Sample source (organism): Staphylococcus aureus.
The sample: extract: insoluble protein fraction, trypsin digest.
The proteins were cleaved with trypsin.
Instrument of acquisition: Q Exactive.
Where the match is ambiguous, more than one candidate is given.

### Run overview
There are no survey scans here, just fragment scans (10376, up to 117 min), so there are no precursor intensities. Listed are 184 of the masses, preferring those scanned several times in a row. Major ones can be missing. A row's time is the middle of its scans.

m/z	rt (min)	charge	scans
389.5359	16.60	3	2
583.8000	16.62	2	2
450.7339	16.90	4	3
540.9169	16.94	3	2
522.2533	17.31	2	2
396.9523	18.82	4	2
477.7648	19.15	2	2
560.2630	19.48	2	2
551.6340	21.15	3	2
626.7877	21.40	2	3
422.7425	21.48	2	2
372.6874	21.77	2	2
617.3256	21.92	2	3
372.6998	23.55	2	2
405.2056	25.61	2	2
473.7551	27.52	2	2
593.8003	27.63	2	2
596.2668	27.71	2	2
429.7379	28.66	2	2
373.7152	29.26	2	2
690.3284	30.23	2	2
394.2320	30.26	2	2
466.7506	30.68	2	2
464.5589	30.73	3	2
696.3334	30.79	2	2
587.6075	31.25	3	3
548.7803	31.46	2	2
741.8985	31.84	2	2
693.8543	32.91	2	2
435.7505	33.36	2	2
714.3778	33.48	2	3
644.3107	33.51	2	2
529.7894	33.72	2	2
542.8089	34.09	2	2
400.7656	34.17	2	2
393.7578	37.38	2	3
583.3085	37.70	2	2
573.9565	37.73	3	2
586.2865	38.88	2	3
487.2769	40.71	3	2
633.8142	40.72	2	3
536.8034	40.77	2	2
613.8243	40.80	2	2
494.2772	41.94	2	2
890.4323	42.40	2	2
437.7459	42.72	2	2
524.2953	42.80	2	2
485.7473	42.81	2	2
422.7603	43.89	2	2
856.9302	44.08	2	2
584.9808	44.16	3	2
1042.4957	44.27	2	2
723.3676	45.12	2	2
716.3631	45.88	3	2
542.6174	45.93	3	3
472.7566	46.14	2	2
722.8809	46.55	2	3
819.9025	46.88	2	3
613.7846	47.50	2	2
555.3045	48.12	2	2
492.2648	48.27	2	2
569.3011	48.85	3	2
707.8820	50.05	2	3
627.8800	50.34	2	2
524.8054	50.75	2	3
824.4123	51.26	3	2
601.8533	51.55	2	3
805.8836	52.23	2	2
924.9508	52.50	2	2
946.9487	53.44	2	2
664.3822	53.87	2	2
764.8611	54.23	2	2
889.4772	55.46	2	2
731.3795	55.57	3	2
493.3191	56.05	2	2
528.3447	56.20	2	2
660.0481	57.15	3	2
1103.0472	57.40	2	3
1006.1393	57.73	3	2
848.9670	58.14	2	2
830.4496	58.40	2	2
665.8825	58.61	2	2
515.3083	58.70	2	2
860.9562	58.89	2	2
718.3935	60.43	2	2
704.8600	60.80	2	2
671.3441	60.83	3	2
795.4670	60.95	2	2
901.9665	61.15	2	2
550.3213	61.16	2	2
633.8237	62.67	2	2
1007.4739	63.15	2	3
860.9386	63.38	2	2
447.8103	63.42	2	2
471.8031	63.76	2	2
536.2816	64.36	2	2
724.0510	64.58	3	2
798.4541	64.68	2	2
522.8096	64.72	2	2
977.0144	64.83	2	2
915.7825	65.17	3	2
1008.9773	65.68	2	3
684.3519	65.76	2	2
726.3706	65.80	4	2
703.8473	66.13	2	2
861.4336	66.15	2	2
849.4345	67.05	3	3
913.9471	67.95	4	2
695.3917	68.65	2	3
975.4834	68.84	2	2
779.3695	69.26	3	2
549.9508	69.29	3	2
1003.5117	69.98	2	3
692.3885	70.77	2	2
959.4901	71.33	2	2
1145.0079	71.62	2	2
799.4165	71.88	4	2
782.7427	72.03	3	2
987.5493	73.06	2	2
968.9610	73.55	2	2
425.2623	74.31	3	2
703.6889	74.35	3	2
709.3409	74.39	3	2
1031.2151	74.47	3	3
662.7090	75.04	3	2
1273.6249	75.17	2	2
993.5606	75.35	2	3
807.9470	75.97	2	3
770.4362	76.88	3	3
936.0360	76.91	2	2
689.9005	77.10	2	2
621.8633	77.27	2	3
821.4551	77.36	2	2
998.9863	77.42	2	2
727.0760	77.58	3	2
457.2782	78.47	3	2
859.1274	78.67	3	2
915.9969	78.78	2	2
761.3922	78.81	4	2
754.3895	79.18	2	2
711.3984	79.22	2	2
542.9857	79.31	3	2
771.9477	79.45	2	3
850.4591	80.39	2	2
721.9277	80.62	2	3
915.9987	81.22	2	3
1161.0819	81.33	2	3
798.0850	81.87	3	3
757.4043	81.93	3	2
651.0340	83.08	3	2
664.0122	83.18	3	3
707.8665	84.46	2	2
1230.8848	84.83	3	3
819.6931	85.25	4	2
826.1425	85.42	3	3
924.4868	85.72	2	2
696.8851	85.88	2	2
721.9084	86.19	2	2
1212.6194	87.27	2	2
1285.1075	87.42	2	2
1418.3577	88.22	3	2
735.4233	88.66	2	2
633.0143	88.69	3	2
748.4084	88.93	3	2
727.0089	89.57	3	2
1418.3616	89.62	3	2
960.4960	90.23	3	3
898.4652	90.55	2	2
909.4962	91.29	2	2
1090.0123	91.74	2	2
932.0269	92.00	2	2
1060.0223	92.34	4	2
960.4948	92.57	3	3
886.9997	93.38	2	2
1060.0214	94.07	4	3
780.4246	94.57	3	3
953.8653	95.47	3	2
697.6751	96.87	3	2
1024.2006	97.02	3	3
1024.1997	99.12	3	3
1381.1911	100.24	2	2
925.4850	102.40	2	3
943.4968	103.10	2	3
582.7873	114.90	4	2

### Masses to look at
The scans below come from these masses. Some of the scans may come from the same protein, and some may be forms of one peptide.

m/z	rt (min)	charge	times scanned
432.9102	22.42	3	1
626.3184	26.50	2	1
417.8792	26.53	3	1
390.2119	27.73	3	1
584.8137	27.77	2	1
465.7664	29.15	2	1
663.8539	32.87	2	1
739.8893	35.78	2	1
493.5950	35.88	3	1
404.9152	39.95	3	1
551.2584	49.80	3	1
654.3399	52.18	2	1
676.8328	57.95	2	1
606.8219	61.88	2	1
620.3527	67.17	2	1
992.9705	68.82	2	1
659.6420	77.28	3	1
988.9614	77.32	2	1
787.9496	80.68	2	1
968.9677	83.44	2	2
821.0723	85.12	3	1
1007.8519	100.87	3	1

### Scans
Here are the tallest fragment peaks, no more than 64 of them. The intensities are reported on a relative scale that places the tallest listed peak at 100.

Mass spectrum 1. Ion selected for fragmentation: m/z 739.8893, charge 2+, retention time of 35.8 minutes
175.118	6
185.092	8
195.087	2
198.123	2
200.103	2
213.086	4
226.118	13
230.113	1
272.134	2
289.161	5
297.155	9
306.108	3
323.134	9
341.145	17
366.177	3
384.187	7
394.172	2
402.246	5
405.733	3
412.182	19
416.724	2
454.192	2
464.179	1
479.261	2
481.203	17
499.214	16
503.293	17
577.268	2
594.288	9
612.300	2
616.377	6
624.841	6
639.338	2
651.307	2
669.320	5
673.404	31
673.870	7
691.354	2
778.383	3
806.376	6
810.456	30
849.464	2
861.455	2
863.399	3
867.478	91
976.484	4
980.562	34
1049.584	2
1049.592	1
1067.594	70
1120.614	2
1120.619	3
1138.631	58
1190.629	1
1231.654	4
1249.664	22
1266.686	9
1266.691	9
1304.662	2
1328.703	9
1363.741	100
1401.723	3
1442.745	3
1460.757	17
Interpretation: DPQASIGHGITINR
Chance of being right: 99%
Annotated peaks: y1 (175.118), a2 (185.092), internal-GH (195.087), internal-PQ-CO (198.123), internal-QA (200.103), b2 (213.086), internal-PQ (226.118), y2-NH3 (272.134), y2 (289.161), internal-PQA (297.155), b3-H2O (323.134), b3 (341.145), a4 (384.187), b4-H2O (394.172), y3 (402.246), y7^2+ (405.733), b4 (412.182), b5-H2O (481.203), b5 (499.214), y4 (503.293), b6-H2O (594.288), b6 (612.300), y5 (616.377), y12-H2O^2+ (624.841), b7-H2O (651.307), b7 (669.320), y6 (673.404), a8 (778.383), b8 (806.376), y7 (810.456), y8-H2O (849.464), b9 (863.399), y8 (867.478), b10 (976.484), y9 (980.562), y10-H2O (1049.584), y10 (1067.594), y11-H2O (1120.619), y11 (1138.631), y12-NH3 (1249.664), y12 (1266.691), b13 (1304.662), y13 (1363.741)

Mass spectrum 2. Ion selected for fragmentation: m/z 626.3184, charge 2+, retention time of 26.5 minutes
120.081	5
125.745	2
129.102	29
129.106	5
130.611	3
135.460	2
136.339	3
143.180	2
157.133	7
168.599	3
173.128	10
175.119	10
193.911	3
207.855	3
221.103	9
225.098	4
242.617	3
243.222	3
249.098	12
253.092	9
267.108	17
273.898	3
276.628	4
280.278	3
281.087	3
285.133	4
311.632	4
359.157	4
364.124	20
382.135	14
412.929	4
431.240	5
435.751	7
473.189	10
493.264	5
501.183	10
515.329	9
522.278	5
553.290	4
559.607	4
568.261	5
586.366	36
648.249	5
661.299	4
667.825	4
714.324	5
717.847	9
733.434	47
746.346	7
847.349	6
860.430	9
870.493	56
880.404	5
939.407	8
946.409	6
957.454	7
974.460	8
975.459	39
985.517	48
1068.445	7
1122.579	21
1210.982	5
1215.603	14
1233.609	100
Interpretation: EHDHFAQVLR
Chance of being right: 90%
Annotated peaks: imm(F) (120.081), y1 (175.119), internal-HD-CO (225.098), b2-H2O (249.098), internal-HD (253.092), b2 (267.108), internal-HF (285.133), b3-H2O (364.124), b3 (382.135), y7^2+ (435.751), y8^2+ (493.264), b4-H2O (501.183), y4 (515.329), y5 (586.366), b5-H2O (648.249), y6 (733.434), b7-H2O (847.349), y7 (870.493), b8-H2O (946.409), y8 (985.517), y9 (1122.579)

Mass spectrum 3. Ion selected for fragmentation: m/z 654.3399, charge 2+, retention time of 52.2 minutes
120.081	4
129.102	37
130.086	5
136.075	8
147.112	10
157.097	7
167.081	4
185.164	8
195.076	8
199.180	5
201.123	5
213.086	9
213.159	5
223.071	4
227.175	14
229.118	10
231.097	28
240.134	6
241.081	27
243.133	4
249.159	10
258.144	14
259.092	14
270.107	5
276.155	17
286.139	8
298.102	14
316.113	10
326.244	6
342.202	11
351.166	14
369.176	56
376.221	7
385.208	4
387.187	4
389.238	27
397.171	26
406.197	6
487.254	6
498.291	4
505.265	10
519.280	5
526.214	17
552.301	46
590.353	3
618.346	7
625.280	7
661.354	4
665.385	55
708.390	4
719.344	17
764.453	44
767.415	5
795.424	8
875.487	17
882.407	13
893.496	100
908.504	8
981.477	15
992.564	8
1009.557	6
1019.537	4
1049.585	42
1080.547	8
Interpretation: EEGVEVLYLEK
Chance of being right: 99%
Annotated peaks: y1-H2O (129.102), y1-NH3 (130.086), imm(Y) (136.075), y1 (147.112), internal-GV (157.097), internal-VL-CO (185.164), internal-VE-CO (201.123), internal-VL (213.159), internal-VE (229.118), a2 (231.097), b2-H2O (241.081), internal-LE (243.133), y2-H2O (258.144), b2 (259.092), y2 (276.155), internal-EGV (286.139), b3-H2O (298.102), b3 (316.113), internal-EVL (342.202), internal-VLY (376.221), internal-GVEV (385.208), y3 (389.238), b4-H2O (397.171), internal-YLE (406.197), internal-EVLY (505.265), internal-LYLE (519.280), b5-H2O (526.214), y4 (552.301), b6-H2O (625.280), y5 (665.385), y6 (764.453), y7-H2O (875.487), y7 (893.496), y8 (992.564), y9 (1049.585)

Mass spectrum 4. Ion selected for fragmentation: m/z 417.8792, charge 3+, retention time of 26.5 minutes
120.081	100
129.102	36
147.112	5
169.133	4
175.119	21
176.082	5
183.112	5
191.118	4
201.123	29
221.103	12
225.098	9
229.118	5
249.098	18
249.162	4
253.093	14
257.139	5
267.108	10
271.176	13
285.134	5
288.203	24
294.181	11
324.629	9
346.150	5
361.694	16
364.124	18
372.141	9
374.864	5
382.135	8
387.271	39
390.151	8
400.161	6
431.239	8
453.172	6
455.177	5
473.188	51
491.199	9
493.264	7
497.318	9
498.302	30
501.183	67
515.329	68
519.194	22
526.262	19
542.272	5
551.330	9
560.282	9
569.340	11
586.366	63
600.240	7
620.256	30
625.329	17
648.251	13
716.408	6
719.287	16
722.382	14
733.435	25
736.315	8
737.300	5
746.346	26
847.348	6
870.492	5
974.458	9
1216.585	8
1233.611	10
Same neutral mass as scan 2, in a different charge state and at about the same time. Recurring here: scan 2's b2, b3, y1, y4, y5, y6, y7 and y8^2+.
Interpretation: EHDHFAQVLR
Chance of being right: 99%
Annotated peaks: imm(F) (120.081), y1 (175.119), internal-HD-CO (225.098), b2-H2O (249.098), internal-HD (253.093), internal-HF-CO (257.139), b2 (267.108), y2-NH3 (271.176), internal-HF (285.134), y2 (288.203), b5-H2O^2+ (324.629), b3-H2O (364.124), y9^3+ (374.864), b3 (382.135), y3 (387.271), internal-HDH (390.151), internal-DHF (400.161), a4 (491.199), y8^2+ (493.264), y4-H2O (497.318), y4-NH3 (498.302), b4-H2O (501.183), y4 (515.329), b4 (519.194), y5-NH3 (569.340), y5 (586.366), b5-H2O (648.251), y6-NH3 (716.408), b6-H2O (719.287), y6 (733.435), b6 (737.300), b7-H2O (847.348), y7 (870.492)

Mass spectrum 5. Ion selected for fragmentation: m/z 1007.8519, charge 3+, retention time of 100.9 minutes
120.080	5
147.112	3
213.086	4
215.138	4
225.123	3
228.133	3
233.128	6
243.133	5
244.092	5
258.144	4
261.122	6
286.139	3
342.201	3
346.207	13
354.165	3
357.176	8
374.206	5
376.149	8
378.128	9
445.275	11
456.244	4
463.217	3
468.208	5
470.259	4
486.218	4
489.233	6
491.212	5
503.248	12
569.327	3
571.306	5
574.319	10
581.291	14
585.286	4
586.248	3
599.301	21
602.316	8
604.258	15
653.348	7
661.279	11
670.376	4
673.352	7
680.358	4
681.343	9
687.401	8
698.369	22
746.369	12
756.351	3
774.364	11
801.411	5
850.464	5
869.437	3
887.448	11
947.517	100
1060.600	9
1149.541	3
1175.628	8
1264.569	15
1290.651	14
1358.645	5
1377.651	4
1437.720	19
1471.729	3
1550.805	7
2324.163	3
Interpretation: ELENLVPDYLDGLLFDDIPYLEVAQK
Chance of being right: 99%
Annotated peaks: imm(F) (120.080), y1 (147.112), internal-PD (213.086), a2 (215.138), b2-H2O (225.123), internal-NL (228.133), internal-PY-CO (233.128), b2 (243.133), internal-EN (244.092), y2-NH3 (258.144), internal-PY (261.122), internal-LDG (286.139), internal-LEV (342.201), y3 (346.207), b3-H2O (354.165), internal-LEN (357.176), internal-IPY (374.206), internal-PDY (376.149), internal-FDD (378.128), y4 (445.275), internal-ENLV (456.244), b4-H2O (468.208), internal-LENL (470.259), b4 (486.218), internal-PDYL (489.233), internal-LFDD (491.212), internal-PYLE (503.248), a5 (571.306), y5 (574.319), b5-H2O (581.291), b5 (599.301), internal-PYLEV (602.316), internal-PDYLD (604.258), internal-PDYLDG (661.279), y6-NH3 (670.376), internal-PYLEVA (673.352), b6-H2O (680.358), b6-NH3 (681.343), y6 (687.401), b6 (698.369), y7 (850.464), y8 (947.517), y9 (1060.600), y10 (1175.628), y11 (1290.651), b12 (1358.645), y12 (1437.720), b13 (1471.729), y13 (1550.805), y20 (2324.163)

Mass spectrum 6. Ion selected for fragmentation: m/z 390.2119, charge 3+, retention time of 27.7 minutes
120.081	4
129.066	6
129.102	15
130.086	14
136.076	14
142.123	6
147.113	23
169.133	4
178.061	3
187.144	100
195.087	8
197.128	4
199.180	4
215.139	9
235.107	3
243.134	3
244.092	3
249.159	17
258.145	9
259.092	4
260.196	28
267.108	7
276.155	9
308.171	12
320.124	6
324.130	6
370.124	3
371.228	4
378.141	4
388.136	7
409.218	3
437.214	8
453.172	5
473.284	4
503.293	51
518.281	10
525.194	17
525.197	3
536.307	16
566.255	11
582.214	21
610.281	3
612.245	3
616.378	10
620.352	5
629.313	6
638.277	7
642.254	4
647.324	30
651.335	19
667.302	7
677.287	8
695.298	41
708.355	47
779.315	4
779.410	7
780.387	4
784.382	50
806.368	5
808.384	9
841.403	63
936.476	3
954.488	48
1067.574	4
Interpretation: TILGHEEEIK
Chance of being right: 99%
Annotated peaks: y1-H2O (129.102), y1-NH3 (130.086), y1 (147.113), a2 (187.144), internal-GH (195.087), b2-H2O (197.128), b2 (215.139), internal-EI (243.134), internal-EE (259.092), y2 (260.196), internal-HE (267.108), internal-LGH (308.171), internal-GHE (324.130), internal-EEE-H2O (370.124), y3-H2O (371.228), internal-EEE (388.136), internal-LGHE (437.214), internal-GHEE (453.172), y4 (518.281), internal-HEEE (525.194), y5-H2O (629.313), y5 (647.324), b7 (780.387), y6 (784.382), y7 (841.403), y8-H2O (936.476), y8 (954.488), y9 (1067.574)

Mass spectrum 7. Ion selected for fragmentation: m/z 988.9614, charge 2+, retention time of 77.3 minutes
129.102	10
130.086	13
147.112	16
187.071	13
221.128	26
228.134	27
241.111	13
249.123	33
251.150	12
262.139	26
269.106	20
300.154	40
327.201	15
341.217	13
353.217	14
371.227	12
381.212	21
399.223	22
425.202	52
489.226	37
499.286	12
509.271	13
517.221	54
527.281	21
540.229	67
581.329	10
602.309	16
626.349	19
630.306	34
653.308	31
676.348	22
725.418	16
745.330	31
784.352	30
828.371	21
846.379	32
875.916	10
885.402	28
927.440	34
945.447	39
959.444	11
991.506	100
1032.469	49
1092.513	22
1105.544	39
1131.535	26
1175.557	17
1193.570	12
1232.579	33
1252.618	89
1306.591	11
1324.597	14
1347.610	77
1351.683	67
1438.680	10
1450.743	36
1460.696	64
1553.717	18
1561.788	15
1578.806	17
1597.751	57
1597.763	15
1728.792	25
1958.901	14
Interpretation: TFMHLDTVFTMIDYDK
Chance of being right: 99%
Annotated peaks: y1-H2O (129.102), y1-NH3 (130.086), y1 (147.112), a2 (221.128), internal-MH-CO (241.111), b2 (249.123), internal-HL (251.150), y2 (262.139), internal-MH (269.106), y3 (425.202), a4 (489.226), b4 (517.221), y4 (540.229), a5 (602.309), b5 (630.306), y5 (653.308), b6 (745.330), y6 (784.352), b7-H2O (828.371), b7 (846.379), y7 (885.402), b8-H2O (927.440), b8 (945.447), y8 (1032.469), b9 (1092.513), y9 (1131.535), b10-H2O (1175.557), b10 (1193.570), y10 (1232.579), b11-H2O (1306.591), b11 (1324.597), y11 (1347.610), y12 (1460.696), y13 (1597.751), y14 (1728.792)
Probably mixed in: EGIVQVVFNPAFSEEALK/2 at m/z 989.02, with b2 (187.071), b3 (300.154), b4 (399.223), b5 (527.281), b6 (626.349), y6 (676.348), b7 (725.418), y9 (991.506), y10 (1105.544), y11 (1252.618), y12 (1351.683), y14 (1578.806)

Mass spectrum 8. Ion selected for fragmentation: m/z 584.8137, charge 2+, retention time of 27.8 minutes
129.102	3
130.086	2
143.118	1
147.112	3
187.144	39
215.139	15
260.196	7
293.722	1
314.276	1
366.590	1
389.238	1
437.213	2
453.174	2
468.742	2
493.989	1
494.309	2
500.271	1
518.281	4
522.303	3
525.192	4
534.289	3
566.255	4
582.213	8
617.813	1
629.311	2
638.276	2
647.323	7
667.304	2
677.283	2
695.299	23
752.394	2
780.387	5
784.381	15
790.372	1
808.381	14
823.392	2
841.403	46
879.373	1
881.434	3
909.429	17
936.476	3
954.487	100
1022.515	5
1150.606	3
Same neutral mass as scan 6, in a different charge state and at about the same time. The peaks in common include that scan's b7, y1, y2, y4, y5, y6, y7 and y8.
Interpretation: TILGHEEEIK
Chance of being right: 99%
Annotated peaks: y1-H2O (129.102), y1-NH3 (130.086), y1 (147.112), a2 (187.144), b2 (215.139), y2 (260.196), y3 (389.238), internal-LGHE (437.213), internal-GHEE (453.174), y8-H2O^2+ (468.742), a5 (494.309), y4-H2O (500.271), y4 (518.281), b5 (522.303), internal-HEEE (525.192), y9^2+ (534.289), y5-H2O (629.311), y5 (647.323), a7 (752.394), b7 (780.387), y6 (784.381), y7-H2O (823.392), y7 (841.403), a8 (881.434), b8 (909.429), y8-H2O (936.476), y8 (954.487), b9 (1022.515)

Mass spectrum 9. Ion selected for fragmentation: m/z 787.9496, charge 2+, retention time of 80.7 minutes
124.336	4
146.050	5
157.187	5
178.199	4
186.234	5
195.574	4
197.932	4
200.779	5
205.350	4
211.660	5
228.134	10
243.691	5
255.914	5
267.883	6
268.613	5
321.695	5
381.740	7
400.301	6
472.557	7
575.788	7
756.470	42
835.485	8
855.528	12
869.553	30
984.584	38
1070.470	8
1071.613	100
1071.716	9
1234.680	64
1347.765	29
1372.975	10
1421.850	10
Interpretation: LNLYSDIGNIIALR
Chance of being right: 90%
Annotated peaks: b2 (228.134), y7 (756.470), y8 (869.553), y9 (984.584), y10 (1071.613), y11 (1234.680), y12 (1347.765)

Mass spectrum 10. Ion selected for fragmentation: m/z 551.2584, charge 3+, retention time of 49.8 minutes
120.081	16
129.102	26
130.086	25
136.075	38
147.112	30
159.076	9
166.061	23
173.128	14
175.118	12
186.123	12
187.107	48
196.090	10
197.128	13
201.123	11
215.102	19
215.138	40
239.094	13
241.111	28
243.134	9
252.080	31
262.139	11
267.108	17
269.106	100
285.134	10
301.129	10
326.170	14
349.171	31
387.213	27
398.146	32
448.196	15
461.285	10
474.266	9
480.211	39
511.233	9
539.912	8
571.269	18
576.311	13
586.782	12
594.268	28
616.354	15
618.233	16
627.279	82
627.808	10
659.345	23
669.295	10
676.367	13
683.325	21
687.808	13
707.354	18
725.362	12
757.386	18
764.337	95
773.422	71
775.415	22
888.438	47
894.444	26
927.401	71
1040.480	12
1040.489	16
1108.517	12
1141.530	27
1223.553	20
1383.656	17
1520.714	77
Interpretation: MHELTIYHFMSDK
Chance of being right: 99%
Annotated peaks: imm(F) (120.081), y1-H2O (129.102), y1-NH3 (130.086), imm(Y) (136.075), y1 (147.112), internal-LT-H2O (197.128), internal-LT (215.138), a2 (241.111), internal-EL (243.134), y2 (262.139), internal-HE (267.108), b2 (269.106), internal-HF (285.134), internal-YH (301.129), y3 (349.171), b3 (398.146), internal-YHF (448.196), y4 (480.211), b4 (511.233), y9^2+ (571.269), b9^2+ (586.782), b5-H2O (594.268), y5 (627.279), y10^2+ (627.808), y11-H2O^2+ (683.325), b6-H2O (707.354), b6 (725.362), y6 (764.337), y7 (927.401), y8 (1040.489), y9 (1141.530), y11 (1383.656), y12 (1520.714)

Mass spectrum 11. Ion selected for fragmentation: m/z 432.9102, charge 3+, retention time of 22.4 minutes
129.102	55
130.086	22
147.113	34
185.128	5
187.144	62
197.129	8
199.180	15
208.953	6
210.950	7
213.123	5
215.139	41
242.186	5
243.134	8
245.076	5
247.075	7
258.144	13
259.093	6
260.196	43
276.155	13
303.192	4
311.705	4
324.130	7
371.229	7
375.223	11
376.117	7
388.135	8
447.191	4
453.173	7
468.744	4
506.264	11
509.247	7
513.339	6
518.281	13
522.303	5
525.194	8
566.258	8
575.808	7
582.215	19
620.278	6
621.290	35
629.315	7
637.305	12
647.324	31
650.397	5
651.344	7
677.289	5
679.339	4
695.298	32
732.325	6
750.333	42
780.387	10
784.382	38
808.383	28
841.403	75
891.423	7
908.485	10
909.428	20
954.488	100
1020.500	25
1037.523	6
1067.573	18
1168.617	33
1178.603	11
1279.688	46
Relative to scan 6, the neutral mass is about 128.09 Da heavier. The peaks in common include scan 6's y1, y2, y4, y5, y6, y7, y8 and y9. Moved by the same mass: that scan's b7 to 908.485 (b8 here).
Interpretation: KTILGHEEEIK
Chance of being right: 99%
Annotated peaks: y1-H2O (129.102), y1-NH3 (130.086), y1 (147.113), internal-TI-CO (187.144), internal-TI-H2O (197.129), b2-NH3 (213.123), internal-TI (215.139), y2-H2O (242.186), internal-EE (259.093), y2 (260.196), internal-GHE (324.130), y3-H2O (371.229), internal-EEE (388.135), internal-GHEE (453.173), y8-H2O^2+ (468.744), b5 (513.339), y4 (518.281), internal-HEEE (525.194), b10^2+ (575.808), y5-H2O (629.315), y5 (647.324), b6 (650.397), y6 (784.382), y7 (841.403), b8 (908.485), y8 (954.488), b9-NH3 (1020.500), b9 (1037.523), y9 (1067.573), y10 (1168.617)
Probably mixed in: IEDMVEK/2 at m/z 432.21, with b2 (243.134), y2 (276.155), y3 (375.223), y4 (506.264), y5 (621.290), y6 (750.333)

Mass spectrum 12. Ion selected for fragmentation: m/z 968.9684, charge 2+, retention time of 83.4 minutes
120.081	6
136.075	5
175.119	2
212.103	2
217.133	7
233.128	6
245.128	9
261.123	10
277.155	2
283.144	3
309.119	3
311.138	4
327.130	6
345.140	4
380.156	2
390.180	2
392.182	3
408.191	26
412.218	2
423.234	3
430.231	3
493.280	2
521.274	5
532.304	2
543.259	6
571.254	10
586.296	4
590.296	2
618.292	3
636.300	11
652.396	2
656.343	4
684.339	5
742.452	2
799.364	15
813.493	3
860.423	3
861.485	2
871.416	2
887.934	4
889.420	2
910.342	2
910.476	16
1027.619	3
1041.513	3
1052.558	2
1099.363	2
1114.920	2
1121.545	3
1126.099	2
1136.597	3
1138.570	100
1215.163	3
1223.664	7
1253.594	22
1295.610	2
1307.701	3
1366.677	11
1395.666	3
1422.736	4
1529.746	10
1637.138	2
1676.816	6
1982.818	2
Interpretation: YPFYLDPMPNLYFTR
Chance of being right: 99%
Annotated peaks: imm(F) (120.081), imm(Y) (136.075), y1 (175.119), internal-PN (212.103), internal-PF-CO (217.133), a2 (233.128), internal-PF (245.128), b2 (261.123), internal-YL (277.155), internal-FY-CO (283.144), internal-FY (311.138), b3-H2O (390.180), internal-YLD (392.182), b3 (408.191), y3 (423.234), internal-PFYL (521.274), a4 (543.259), b4 (571.254), y4 (586.296), y10-H2O^2+ (618.292), internal-PFYLD (636.300), a5 (656.343), b5 (684.339), b6 (799.364), y7 (910.476), y8 (1041.513), y9-NH3 (1121.545), y9 (1138.570), y10 (1253.594), y11 (1366.677), y12 (1529.746), y13 (1676.816)

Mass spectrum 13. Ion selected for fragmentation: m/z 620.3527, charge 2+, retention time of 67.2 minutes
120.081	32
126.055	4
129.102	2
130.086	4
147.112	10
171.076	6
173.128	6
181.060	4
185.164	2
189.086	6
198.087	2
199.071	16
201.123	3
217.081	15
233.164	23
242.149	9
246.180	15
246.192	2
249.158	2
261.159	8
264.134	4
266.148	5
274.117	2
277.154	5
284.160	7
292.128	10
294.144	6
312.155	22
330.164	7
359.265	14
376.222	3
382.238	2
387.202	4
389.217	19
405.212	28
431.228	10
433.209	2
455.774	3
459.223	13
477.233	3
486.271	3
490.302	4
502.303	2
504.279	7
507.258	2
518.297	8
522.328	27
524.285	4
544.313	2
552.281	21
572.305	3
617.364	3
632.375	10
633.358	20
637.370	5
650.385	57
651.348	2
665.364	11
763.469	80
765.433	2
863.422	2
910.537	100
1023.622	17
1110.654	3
Interpretation: ESIFIQYIVK
Chance of being right: 99%
Annotated peaks: imm(F) (120.081), y1-H2O (129.102), y1-NH3 (130.086), y1 (147.112), internal-SI-CO (173.128), a2 (189.086), b2-H2O (199.071), internal-SI (201.123), b2 (217.081), internal-IF-CO (233.164), internal-IQ (242.149), y2 (246.180), internal-YI-CO (249.158), internal-IF (261.159), internal-QY-CO (264.134), internal-YI (277.154), internal-QY (292.128), b3-H2O (312.155), b3 (330.164), y3 (359.265), internal-YIV (376.222), y6^2+ (382.238), internal-FIQ (389.217), internal-IQY (405.212), y7^2+ (455.774), b4-H2O (459.223), b4 (477.233), internal-IFIQ (502.303), internal-QYIV (504.279), internal-IQYI (518.297), y4 (522.328), internal-FIQY (552.281), b5-H2O (572.305), y5-NH3 (633.358), y5 (650.385), y6 (763.469), b7-H2O (863.422), y7 (910.537), y8 (1023.622), y9 (1110.654)

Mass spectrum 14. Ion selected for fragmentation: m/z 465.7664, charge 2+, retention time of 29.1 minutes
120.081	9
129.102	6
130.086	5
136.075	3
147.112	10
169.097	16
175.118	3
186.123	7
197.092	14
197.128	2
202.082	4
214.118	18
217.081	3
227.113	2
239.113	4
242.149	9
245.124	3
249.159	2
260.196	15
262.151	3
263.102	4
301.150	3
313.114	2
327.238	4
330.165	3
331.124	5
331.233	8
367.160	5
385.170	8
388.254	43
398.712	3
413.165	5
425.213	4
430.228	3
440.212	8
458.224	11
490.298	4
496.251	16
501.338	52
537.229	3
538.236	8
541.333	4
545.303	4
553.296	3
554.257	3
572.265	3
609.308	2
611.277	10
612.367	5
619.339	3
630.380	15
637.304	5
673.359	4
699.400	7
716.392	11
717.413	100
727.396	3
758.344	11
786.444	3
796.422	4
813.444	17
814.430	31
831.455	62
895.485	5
Interpretation: VNSEIGALK
Chance of being right: 99%
Annotated peaks: y1-H2O (129.102), y1-NH3 (130.086), y1 (147.112), a2 (186.123), b2-NH3 (197.092), internal-NS (202.082), b2 (214.118), internal-SE (217.081), internal-IGA (242.149), y2 (260.196), b3 (301.150), internal-NSE-H2O (313.114), internal-SEI (330.165), internal-NSE (331.124), y3 (331.233), y4 (388.254), b4-NH3 (413.165), y5 (501.338), y6-H2O (612.367), y6 (630.380), y7-H2O (699.400), y7 (717.413), y8-H2O (813.444), y8-NH3 (814.430), y8 (831.455)
Probably mixed in: THNQGVFDAYSR/3 at m/z 465.55, with y1 (175.118), b2 (239.113), y2 (262.151), y3 (425.213), y4 (496.251), b5 (538.236), y5 (611.277), b6 (637.304), y6 (758.344)

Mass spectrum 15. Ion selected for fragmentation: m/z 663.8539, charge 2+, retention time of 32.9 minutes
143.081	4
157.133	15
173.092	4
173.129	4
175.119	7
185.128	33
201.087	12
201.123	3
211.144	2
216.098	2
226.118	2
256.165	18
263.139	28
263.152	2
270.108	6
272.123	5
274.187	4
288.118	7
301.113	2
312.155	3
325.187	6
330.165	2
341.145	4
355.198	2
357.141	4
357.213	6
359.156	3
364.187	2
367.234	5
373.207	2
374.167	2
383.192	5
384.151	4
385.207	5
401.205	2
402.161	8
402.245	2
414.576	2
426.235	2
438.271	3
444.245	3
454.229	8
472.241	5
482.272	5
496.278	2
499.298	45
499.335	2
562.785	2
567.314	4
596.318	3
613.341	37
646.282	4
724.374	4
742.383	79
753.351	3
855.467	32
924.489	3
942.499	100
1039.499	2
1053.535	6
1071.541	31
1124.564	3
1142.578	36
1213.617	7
Interpretation: LAAESIENPQVR
Chance of being right: 99%
Annotated peaks: internal-AA (143.081), a2 (157.133), internal-AE-CO (173.092), internal-SI-CO (173.129), y1 (175.119), b2 (185.128), internal-AE (201.087), internal-SI (201.123), internal-PQ (226.118), b3 (256.165), internal-AES-H2O (270.108), internal-AAE (272.123), y2 (274.187), internal-AES (288.118), internal-ESI-H2O (312.155), internal-PQV (325.187), internal-ESI (330.165), internal-ENP (341.145), a4 (357.213), internal-AAES (359.156), b4 (385.207), internal-AESI (401.205), y3 (402.245), a5 (444.245), b5-H2O (454.229), b5 (472.241), y4-NH3 (482.272), y4 (499.298), y10-H2O^2+ (562.785), b6-H2O (567.314), y5-NH3 (596.318), y5 (613.341), y6-H2O (724.374), y6 (742.383), y7 (855.467), y8-H2O (924.489), y8 (942.499), y9 (1071.541), y10-H2O (1124.564), y10 (1142.578), y11 (1213.617)

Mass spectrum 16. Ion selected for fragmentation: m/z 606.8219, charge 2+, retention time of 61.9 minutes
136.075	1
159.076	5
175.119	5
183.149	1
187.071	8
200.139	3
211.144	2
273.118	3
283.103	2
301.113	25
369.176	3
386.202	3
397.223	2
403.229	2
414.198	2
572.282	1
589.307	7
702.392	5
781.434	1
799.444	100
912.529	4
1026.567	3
Interpretation: DANIPIWLDR
Chance of being right: 99%
Annotated peaks: a2 (159.076), y1 (175.119), internal-IP-CO (183.149), b2 (187.071), internal-IP (211.144), a3 (273.118), b3-H2O (283.103), b3 (301.113), y3-NH3 (386.202), internal-PIW (397.223), y3 (403.229), b4 (414.198), y4-NH3 (572.282), y4 (589.307), y5 (702.392), y6-H2O (781.434), y6 (799.444), y7 (912.529), y8 (1026.567)

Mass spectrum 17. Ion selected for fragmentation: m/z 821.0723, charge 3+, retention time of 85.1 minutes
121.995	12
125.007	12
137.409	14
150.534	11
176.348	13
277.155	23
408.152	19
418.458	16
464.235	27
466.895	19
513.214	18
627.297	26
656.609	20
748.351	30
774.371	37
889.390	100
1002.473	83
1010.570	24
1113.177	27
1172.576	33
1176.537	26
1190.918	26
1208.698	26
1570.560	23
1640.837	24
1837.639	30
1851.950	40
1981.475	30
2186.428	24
Interpretation: YITPDGTELEGLGILDFYTESK
Chance of being right: 90%
Annotated peaks: b2 (277.155), y4 (464.235), y5 (627.297), b7 (748.351), y6 (774.371), y7 (889.390), y8 (1002.473), y10 (1172.576), b11 (1176.537)

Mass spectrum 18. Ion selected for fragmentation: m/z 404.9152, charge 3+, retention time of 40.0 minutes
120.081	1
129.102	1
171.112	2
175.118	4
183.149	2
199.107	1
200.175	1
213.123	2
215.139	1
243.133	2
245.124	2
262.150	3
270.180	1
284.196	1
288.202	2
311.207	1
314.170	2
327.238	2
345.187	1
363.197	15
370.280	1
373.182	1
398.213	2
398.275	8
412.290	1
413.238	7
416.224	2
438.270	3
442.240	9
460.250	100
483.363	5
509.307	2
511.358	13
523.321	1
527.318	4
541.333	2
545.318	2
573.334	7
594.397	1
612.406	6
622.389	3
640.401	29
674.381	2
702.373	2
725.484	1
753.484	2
Interpretation: KVVAIEIPTSR
Chance of being right: 99%
Annotated peaks: internal-VA (171.112), y1 (175.118), internal-PT (199.107), a2 (200.175), internal-IE-CO (215.139), internal-IE (243.133), y2-NH3 (245.124), y2 (262.150), internal-VVA (270.180), internal-VAI (284.196), internal-AIE (314.170), b3 (327.238), y3-H2O (345.187), y3 (363.197), a4 (370.280), b4 (398.275), internal-VAIE (413.238), y4-H2O (442.240), y4 (460.250), a5 (483.363), b5 (511.358), y5 (573.334), a6 (612.406), b6-H2O (622.389), b6 (640.401), y6 (702.373), a7 (725.484), b7 (753.484)

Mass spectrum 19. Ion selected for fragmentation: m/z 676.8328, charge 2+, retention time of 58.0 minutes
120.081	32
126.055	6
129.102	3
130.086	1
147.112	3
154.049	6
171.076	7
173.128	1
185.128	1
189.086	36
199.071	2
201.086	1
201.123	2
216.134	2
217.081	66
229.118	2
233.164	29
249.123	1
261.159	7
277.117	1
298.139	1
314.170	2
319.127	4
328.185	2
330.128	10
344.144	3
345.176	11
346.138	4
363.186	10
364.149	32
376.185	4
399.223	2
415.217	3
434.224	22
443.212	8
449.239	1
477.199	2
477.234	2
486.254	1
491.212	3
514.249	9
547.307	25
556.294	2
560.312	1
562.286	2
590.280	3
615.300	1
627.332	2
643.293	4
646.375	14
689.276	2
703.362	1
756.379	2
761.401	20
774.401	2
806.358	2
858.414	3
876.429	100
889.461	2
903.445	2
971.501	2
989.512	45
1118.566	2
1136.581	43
Interpretation: SEFIDDVLAESK
Chance of being right: 99%
Annotated peaks: imm(F) (120.081), y1-H2O (129.102), y1-NH3 (130.086), y1 (147.112), internal-LA (185.128), a2 (189.086), b2-H2O (199.071), internal-AE (201.086), internal-ID-CO (201.123), y2-H2O (216.134), b2 (217.081), internal-ID (229.118), internal-FI-CO (233.164), internal-EF-CO (249.123), internal-FI (261.159), internal-EF (277.117), internal-LAE (314.170), internal-DVL (328.185), internal-DDV (330.128), internal-IDD (344.144), y3-H2O (345.176), b3-H2O (346.138), y3 (363.186), b3 (364.149), internal-FID (376.185), internal-DVLA (399.223), y4 (434.224), internal-IDDV (443.212), a4 (449.239), b4 (477.234), y9-H2O^2+ (486.254), internal-FIDD (491.212), y5 (547.307), y6 (646.375), b6-H2O (689.276), y7 (761.401), b7 (806.358), y8-H2O (858.414), y8 (876.429), y9-H2O (971.501), y9 (989.512), y10-H2O (1118.566), y10 (1136.581)

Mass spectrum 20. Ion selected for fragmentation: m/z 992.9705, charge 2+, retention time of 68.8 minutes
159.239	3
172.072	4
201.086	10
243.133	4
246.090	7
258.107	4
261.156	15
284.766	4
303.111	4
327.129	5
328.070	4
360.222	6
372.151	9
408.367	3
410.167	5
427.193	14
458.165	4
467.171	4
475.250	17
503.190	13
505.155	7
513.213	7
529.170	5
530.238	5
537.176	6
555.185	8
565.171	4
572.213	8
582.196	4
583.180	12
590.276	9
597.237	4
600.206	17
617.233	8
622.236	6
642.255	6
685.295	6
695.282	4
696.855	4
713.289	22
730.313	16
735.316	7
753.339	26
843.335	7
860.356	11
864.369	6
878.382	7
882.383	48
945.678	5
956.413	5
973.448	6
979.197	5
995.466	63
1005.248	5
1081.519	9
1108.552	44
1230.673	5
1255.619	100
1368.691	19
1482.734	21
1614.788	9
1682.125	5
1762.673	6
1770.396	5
Interpretation: AEGNMNIFIIEYDDVNK
Chance of being right: 99%
Annotated peaks: internal-GN (172.072), b2 (201.086), internal-IE (243.133), internal-NM (246.090), b3 (258.107), y2 (261.156), internal-GNM (303.111), y3 (360.222), b4 (372.151), y4 (475.250), b5 (503.190), y5 (590.276), b6-NH3 (600.206), b6 (617.233), b7-NH3 (713.289), b7 (730.313), y6 (753.339), b8-NH3 (860.356), y7-H2O (864.369), y7 (882.383), b9-NH3 (973.448), y8 (995.466), y9 (1108.552), y10 (1255.619), y11 (1368.691), y12 (1482.734)

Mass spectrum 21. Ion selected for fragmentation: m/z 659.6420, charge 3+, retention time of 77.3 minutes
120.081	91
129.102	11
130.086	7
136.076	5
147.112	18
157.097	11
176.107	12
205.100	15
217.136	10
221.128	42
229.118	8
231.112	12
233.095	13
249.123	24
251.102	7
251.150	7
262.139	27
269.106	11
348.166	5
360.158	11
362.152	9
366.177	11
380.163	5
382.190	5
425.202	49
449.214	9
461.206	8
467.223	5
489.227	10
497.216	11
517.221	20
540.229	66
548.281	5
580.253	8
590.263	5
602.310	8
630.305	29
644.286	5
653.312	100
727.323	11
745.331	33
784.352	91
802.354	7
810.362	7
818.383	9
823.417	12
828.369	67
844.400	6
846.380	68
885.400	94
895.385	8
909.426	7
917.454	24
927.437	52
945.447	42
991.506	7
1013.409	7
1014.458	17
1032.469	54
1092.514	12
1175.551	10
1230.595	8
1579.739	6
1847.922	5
Same neutral mass as scan 7, in a different charge state and at about the same time. Shared peaks include scan 7's y1, y2, y3, y4, y5, y6, y7 and y8.
Interpretation: TFMHLDTVFTMIDYDK
Chance of being right: 99%
Annotated peaks: imm(F) (120.081), y1-H2O (129.102), y1-NH3 (130.086), imm(Y) (136.076), y1 (147.112), internal-TM-CO (205.100), a2 (221.128), internal-LD (229.118), b2-H2O (231.112), internal-TM (233.095), b2 (249.123), internal-HL (251.150), y2 (262.139), internal-MH (269.106), internal-MID (360.158), b3-H2O (362.152), internal-HLD (366.177), b3 (380.163), internal-MHL (382.190), y3 (425.202), internal-TMID (461.206), internal-HLDT (467.223), a4 (489.227), internal-MHLD (497.216), b4 (517.221), y4 (540.229), a5 (602.310), b5 (630.305), y5 (653.312), b6-H2O (727.323), b6 (745.331), y6 (784.352), a7 (818.383), b7-H2O (828.369), b7 (846.380), y7 (885.400), a8 (917.454), b8-H2O (927.437), b8 (945.447), y8-H2O (1014.458), y8 (1032.469), b9 (1092.514), b10-H2O (1175.551), y13-H2O (1579.739)

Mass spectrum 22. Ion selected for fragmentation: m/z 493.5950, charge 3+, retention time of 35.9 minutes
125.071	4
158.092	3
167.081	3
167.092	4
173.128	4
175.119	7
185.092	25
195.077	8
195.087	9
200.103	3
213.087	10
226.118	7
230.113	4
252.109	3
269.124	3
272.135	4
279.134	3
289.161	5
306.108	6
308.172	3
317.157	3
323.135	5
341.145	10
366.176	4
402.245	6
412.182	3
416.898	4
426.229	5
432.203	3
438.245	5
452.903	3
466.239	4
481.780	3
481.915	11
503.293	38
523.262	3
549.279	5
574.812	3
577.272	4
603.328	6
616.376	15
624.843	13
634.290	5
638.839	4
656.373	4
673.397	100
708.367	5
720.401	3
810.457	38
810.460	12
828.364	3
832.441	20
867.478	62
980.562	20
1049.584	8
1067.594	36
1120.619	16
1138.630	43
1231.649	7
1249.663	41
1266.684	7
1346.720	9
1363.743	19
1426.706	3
The same neutral mass as scan 1, at another charge and at about the same time. Shared peaks include that scan's y6, y7, y8, y9, y10, y11, y12 and y13.
Interpretation: DPQASIGHGITINR
Chance of being right: 99%
Annotated peaks: y1-NH3 (158.092), internal-GH-CO (167.092), y1 (175.119), a2 (185.092), b2-H2O (195.077), internal-GH (195.087), internal-QA (200.103), b2 (213.087), internal-PQ (226.118), internal-GHG (252.109), y2-NH3 (272.135), y2 (289.161), internal-IGH (308.172), b3-H2O (323.135), b3 (341.145), y3 (402.245), b4 (412.182), b9^2+ (432.203), y9-H2O^2+ (481.780), y4 (503.293), y5 (616.376), y12-H2O^2+ (624.843), y6-NH3 (656.373), y6 (673.397), y7 (810.457), y8 (867.478), y9 (980.562), y10-H2O (1049.584), y10 (1067.594), y11-H2O (1120.619), y11 (1138.630), y12-NH3 (1249.663), y12 (1266.684), y13-NH3 (1346.720), y13 (1363.743)

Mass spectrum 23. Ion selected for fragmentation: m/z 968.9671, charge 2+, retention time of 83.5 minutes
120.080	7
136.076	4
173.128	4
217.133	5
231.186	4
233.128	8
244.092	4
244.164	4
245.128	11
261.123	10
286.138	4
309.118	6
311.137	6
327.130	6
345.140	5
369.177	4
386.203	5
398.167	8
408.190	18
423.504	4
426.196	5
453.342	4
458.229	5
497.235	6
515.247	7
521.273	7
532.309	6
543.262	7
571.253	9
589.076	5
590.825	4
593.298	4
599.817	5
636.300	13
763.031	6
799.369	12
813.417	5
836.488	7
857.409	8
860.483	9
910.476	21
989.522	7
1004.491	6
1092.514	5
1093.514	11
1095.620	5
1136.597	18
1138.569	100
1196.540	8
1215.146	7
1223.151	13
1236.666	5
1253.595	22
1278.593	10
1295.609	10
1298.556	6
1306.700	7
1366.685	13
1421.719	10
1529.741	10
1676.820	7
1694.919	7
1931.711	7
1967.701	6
The same precursor as scan 12 and at about the same time. The peaks in common include that scan's b4, b6, y7, y9, y10, y11, y12 and y13.
Interpretation: YPFYLDPMPNLYFTR
Chance of being right: 99%
Annotated peaks: imm(F) (120.080), imm(Y) (136.076), internal-PF-CO (217.133), a2 (233.128), internal-PF (245.128), b2 (261.123), internal-FY (311.137), b3 (408.190), internal-PFYL (521.273), a4 (543.262), b4 (571.253), internal-PFYLD (636.300), b6 (799.369), y6 (813.417), y7 (910.476), y9 (1138.569), y10 (1253.595), y11 (1366.685), y12 (1529.741), y13 (1676.820)

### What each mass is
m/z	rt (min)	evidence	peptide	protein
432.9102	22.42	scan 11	KTILGHEEEIK	arcA
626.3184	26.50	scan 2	EHDHFAQVLR	arcA
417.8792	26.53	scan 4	EHDHFAQVLR	arcA
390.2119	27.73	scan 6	TILGHEEEIK	arcA
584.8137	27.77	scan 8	TILGHEEEIK	arcA
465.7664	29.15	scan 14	VNSEIGALK	arcA
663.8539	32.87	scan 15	LAAESIENPQVR	arcA
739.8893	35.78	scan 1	DPQASIGHGITINR	arcA
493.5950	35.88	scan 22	DPQASIGHGITINR	arcA
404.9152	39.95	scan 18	KVVAIEIPTSR	arcA
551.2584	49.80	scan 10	MHELTIYHFMSDK	gatD
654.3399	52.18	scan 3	EEGVEVLYLEK	arcA
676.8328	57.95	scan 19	SEFIDDVLAESK	arcA
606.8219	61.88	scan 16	DANIPIWLDR	arcA
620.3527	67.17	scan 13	ESIFIQYIVK	arcA
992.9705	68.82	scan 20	AEGNMNIFIIEYDDVNK	arcA
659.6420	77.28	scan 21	TFMHLDTVFTMIDYDK	arcA
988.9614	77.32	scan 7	TFMHLDTVFTMIDYDK	arcA
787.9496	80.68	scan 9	LNLYSDIGNIIALR	gatD
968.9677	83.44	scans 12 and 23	YPFYLDPMPNLYFTR	arcA
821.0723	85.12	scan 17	YITPDGTELEGLGILDFYTESK	gatD
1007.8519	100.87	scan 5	ELENLVPDYLDGLLFDDIPYLEVAQK	arcA

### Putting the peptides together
- Scans 1, 2, 3, 4, 5, 6, 7, 8, 11, 12, 13, 14, 15, 16, 18, 19, 20, 21, 22 and 23: 15 peptides of Arginine deiminase (arcA, P63553). These scans cover residues 8-16, 26-107, 146-174, 183-192, 199-208, 257-283 and 293-309 of its 411 residues.
- Scans 9, 10 and 17: 3 peptides of Lipid II isoglutaminyl synthase (glutamine-hydrolyzing) subunit GatD (gatD, A0A0H3JN63). These scans cover residues 1-27 and 104-125 of its 243 residues.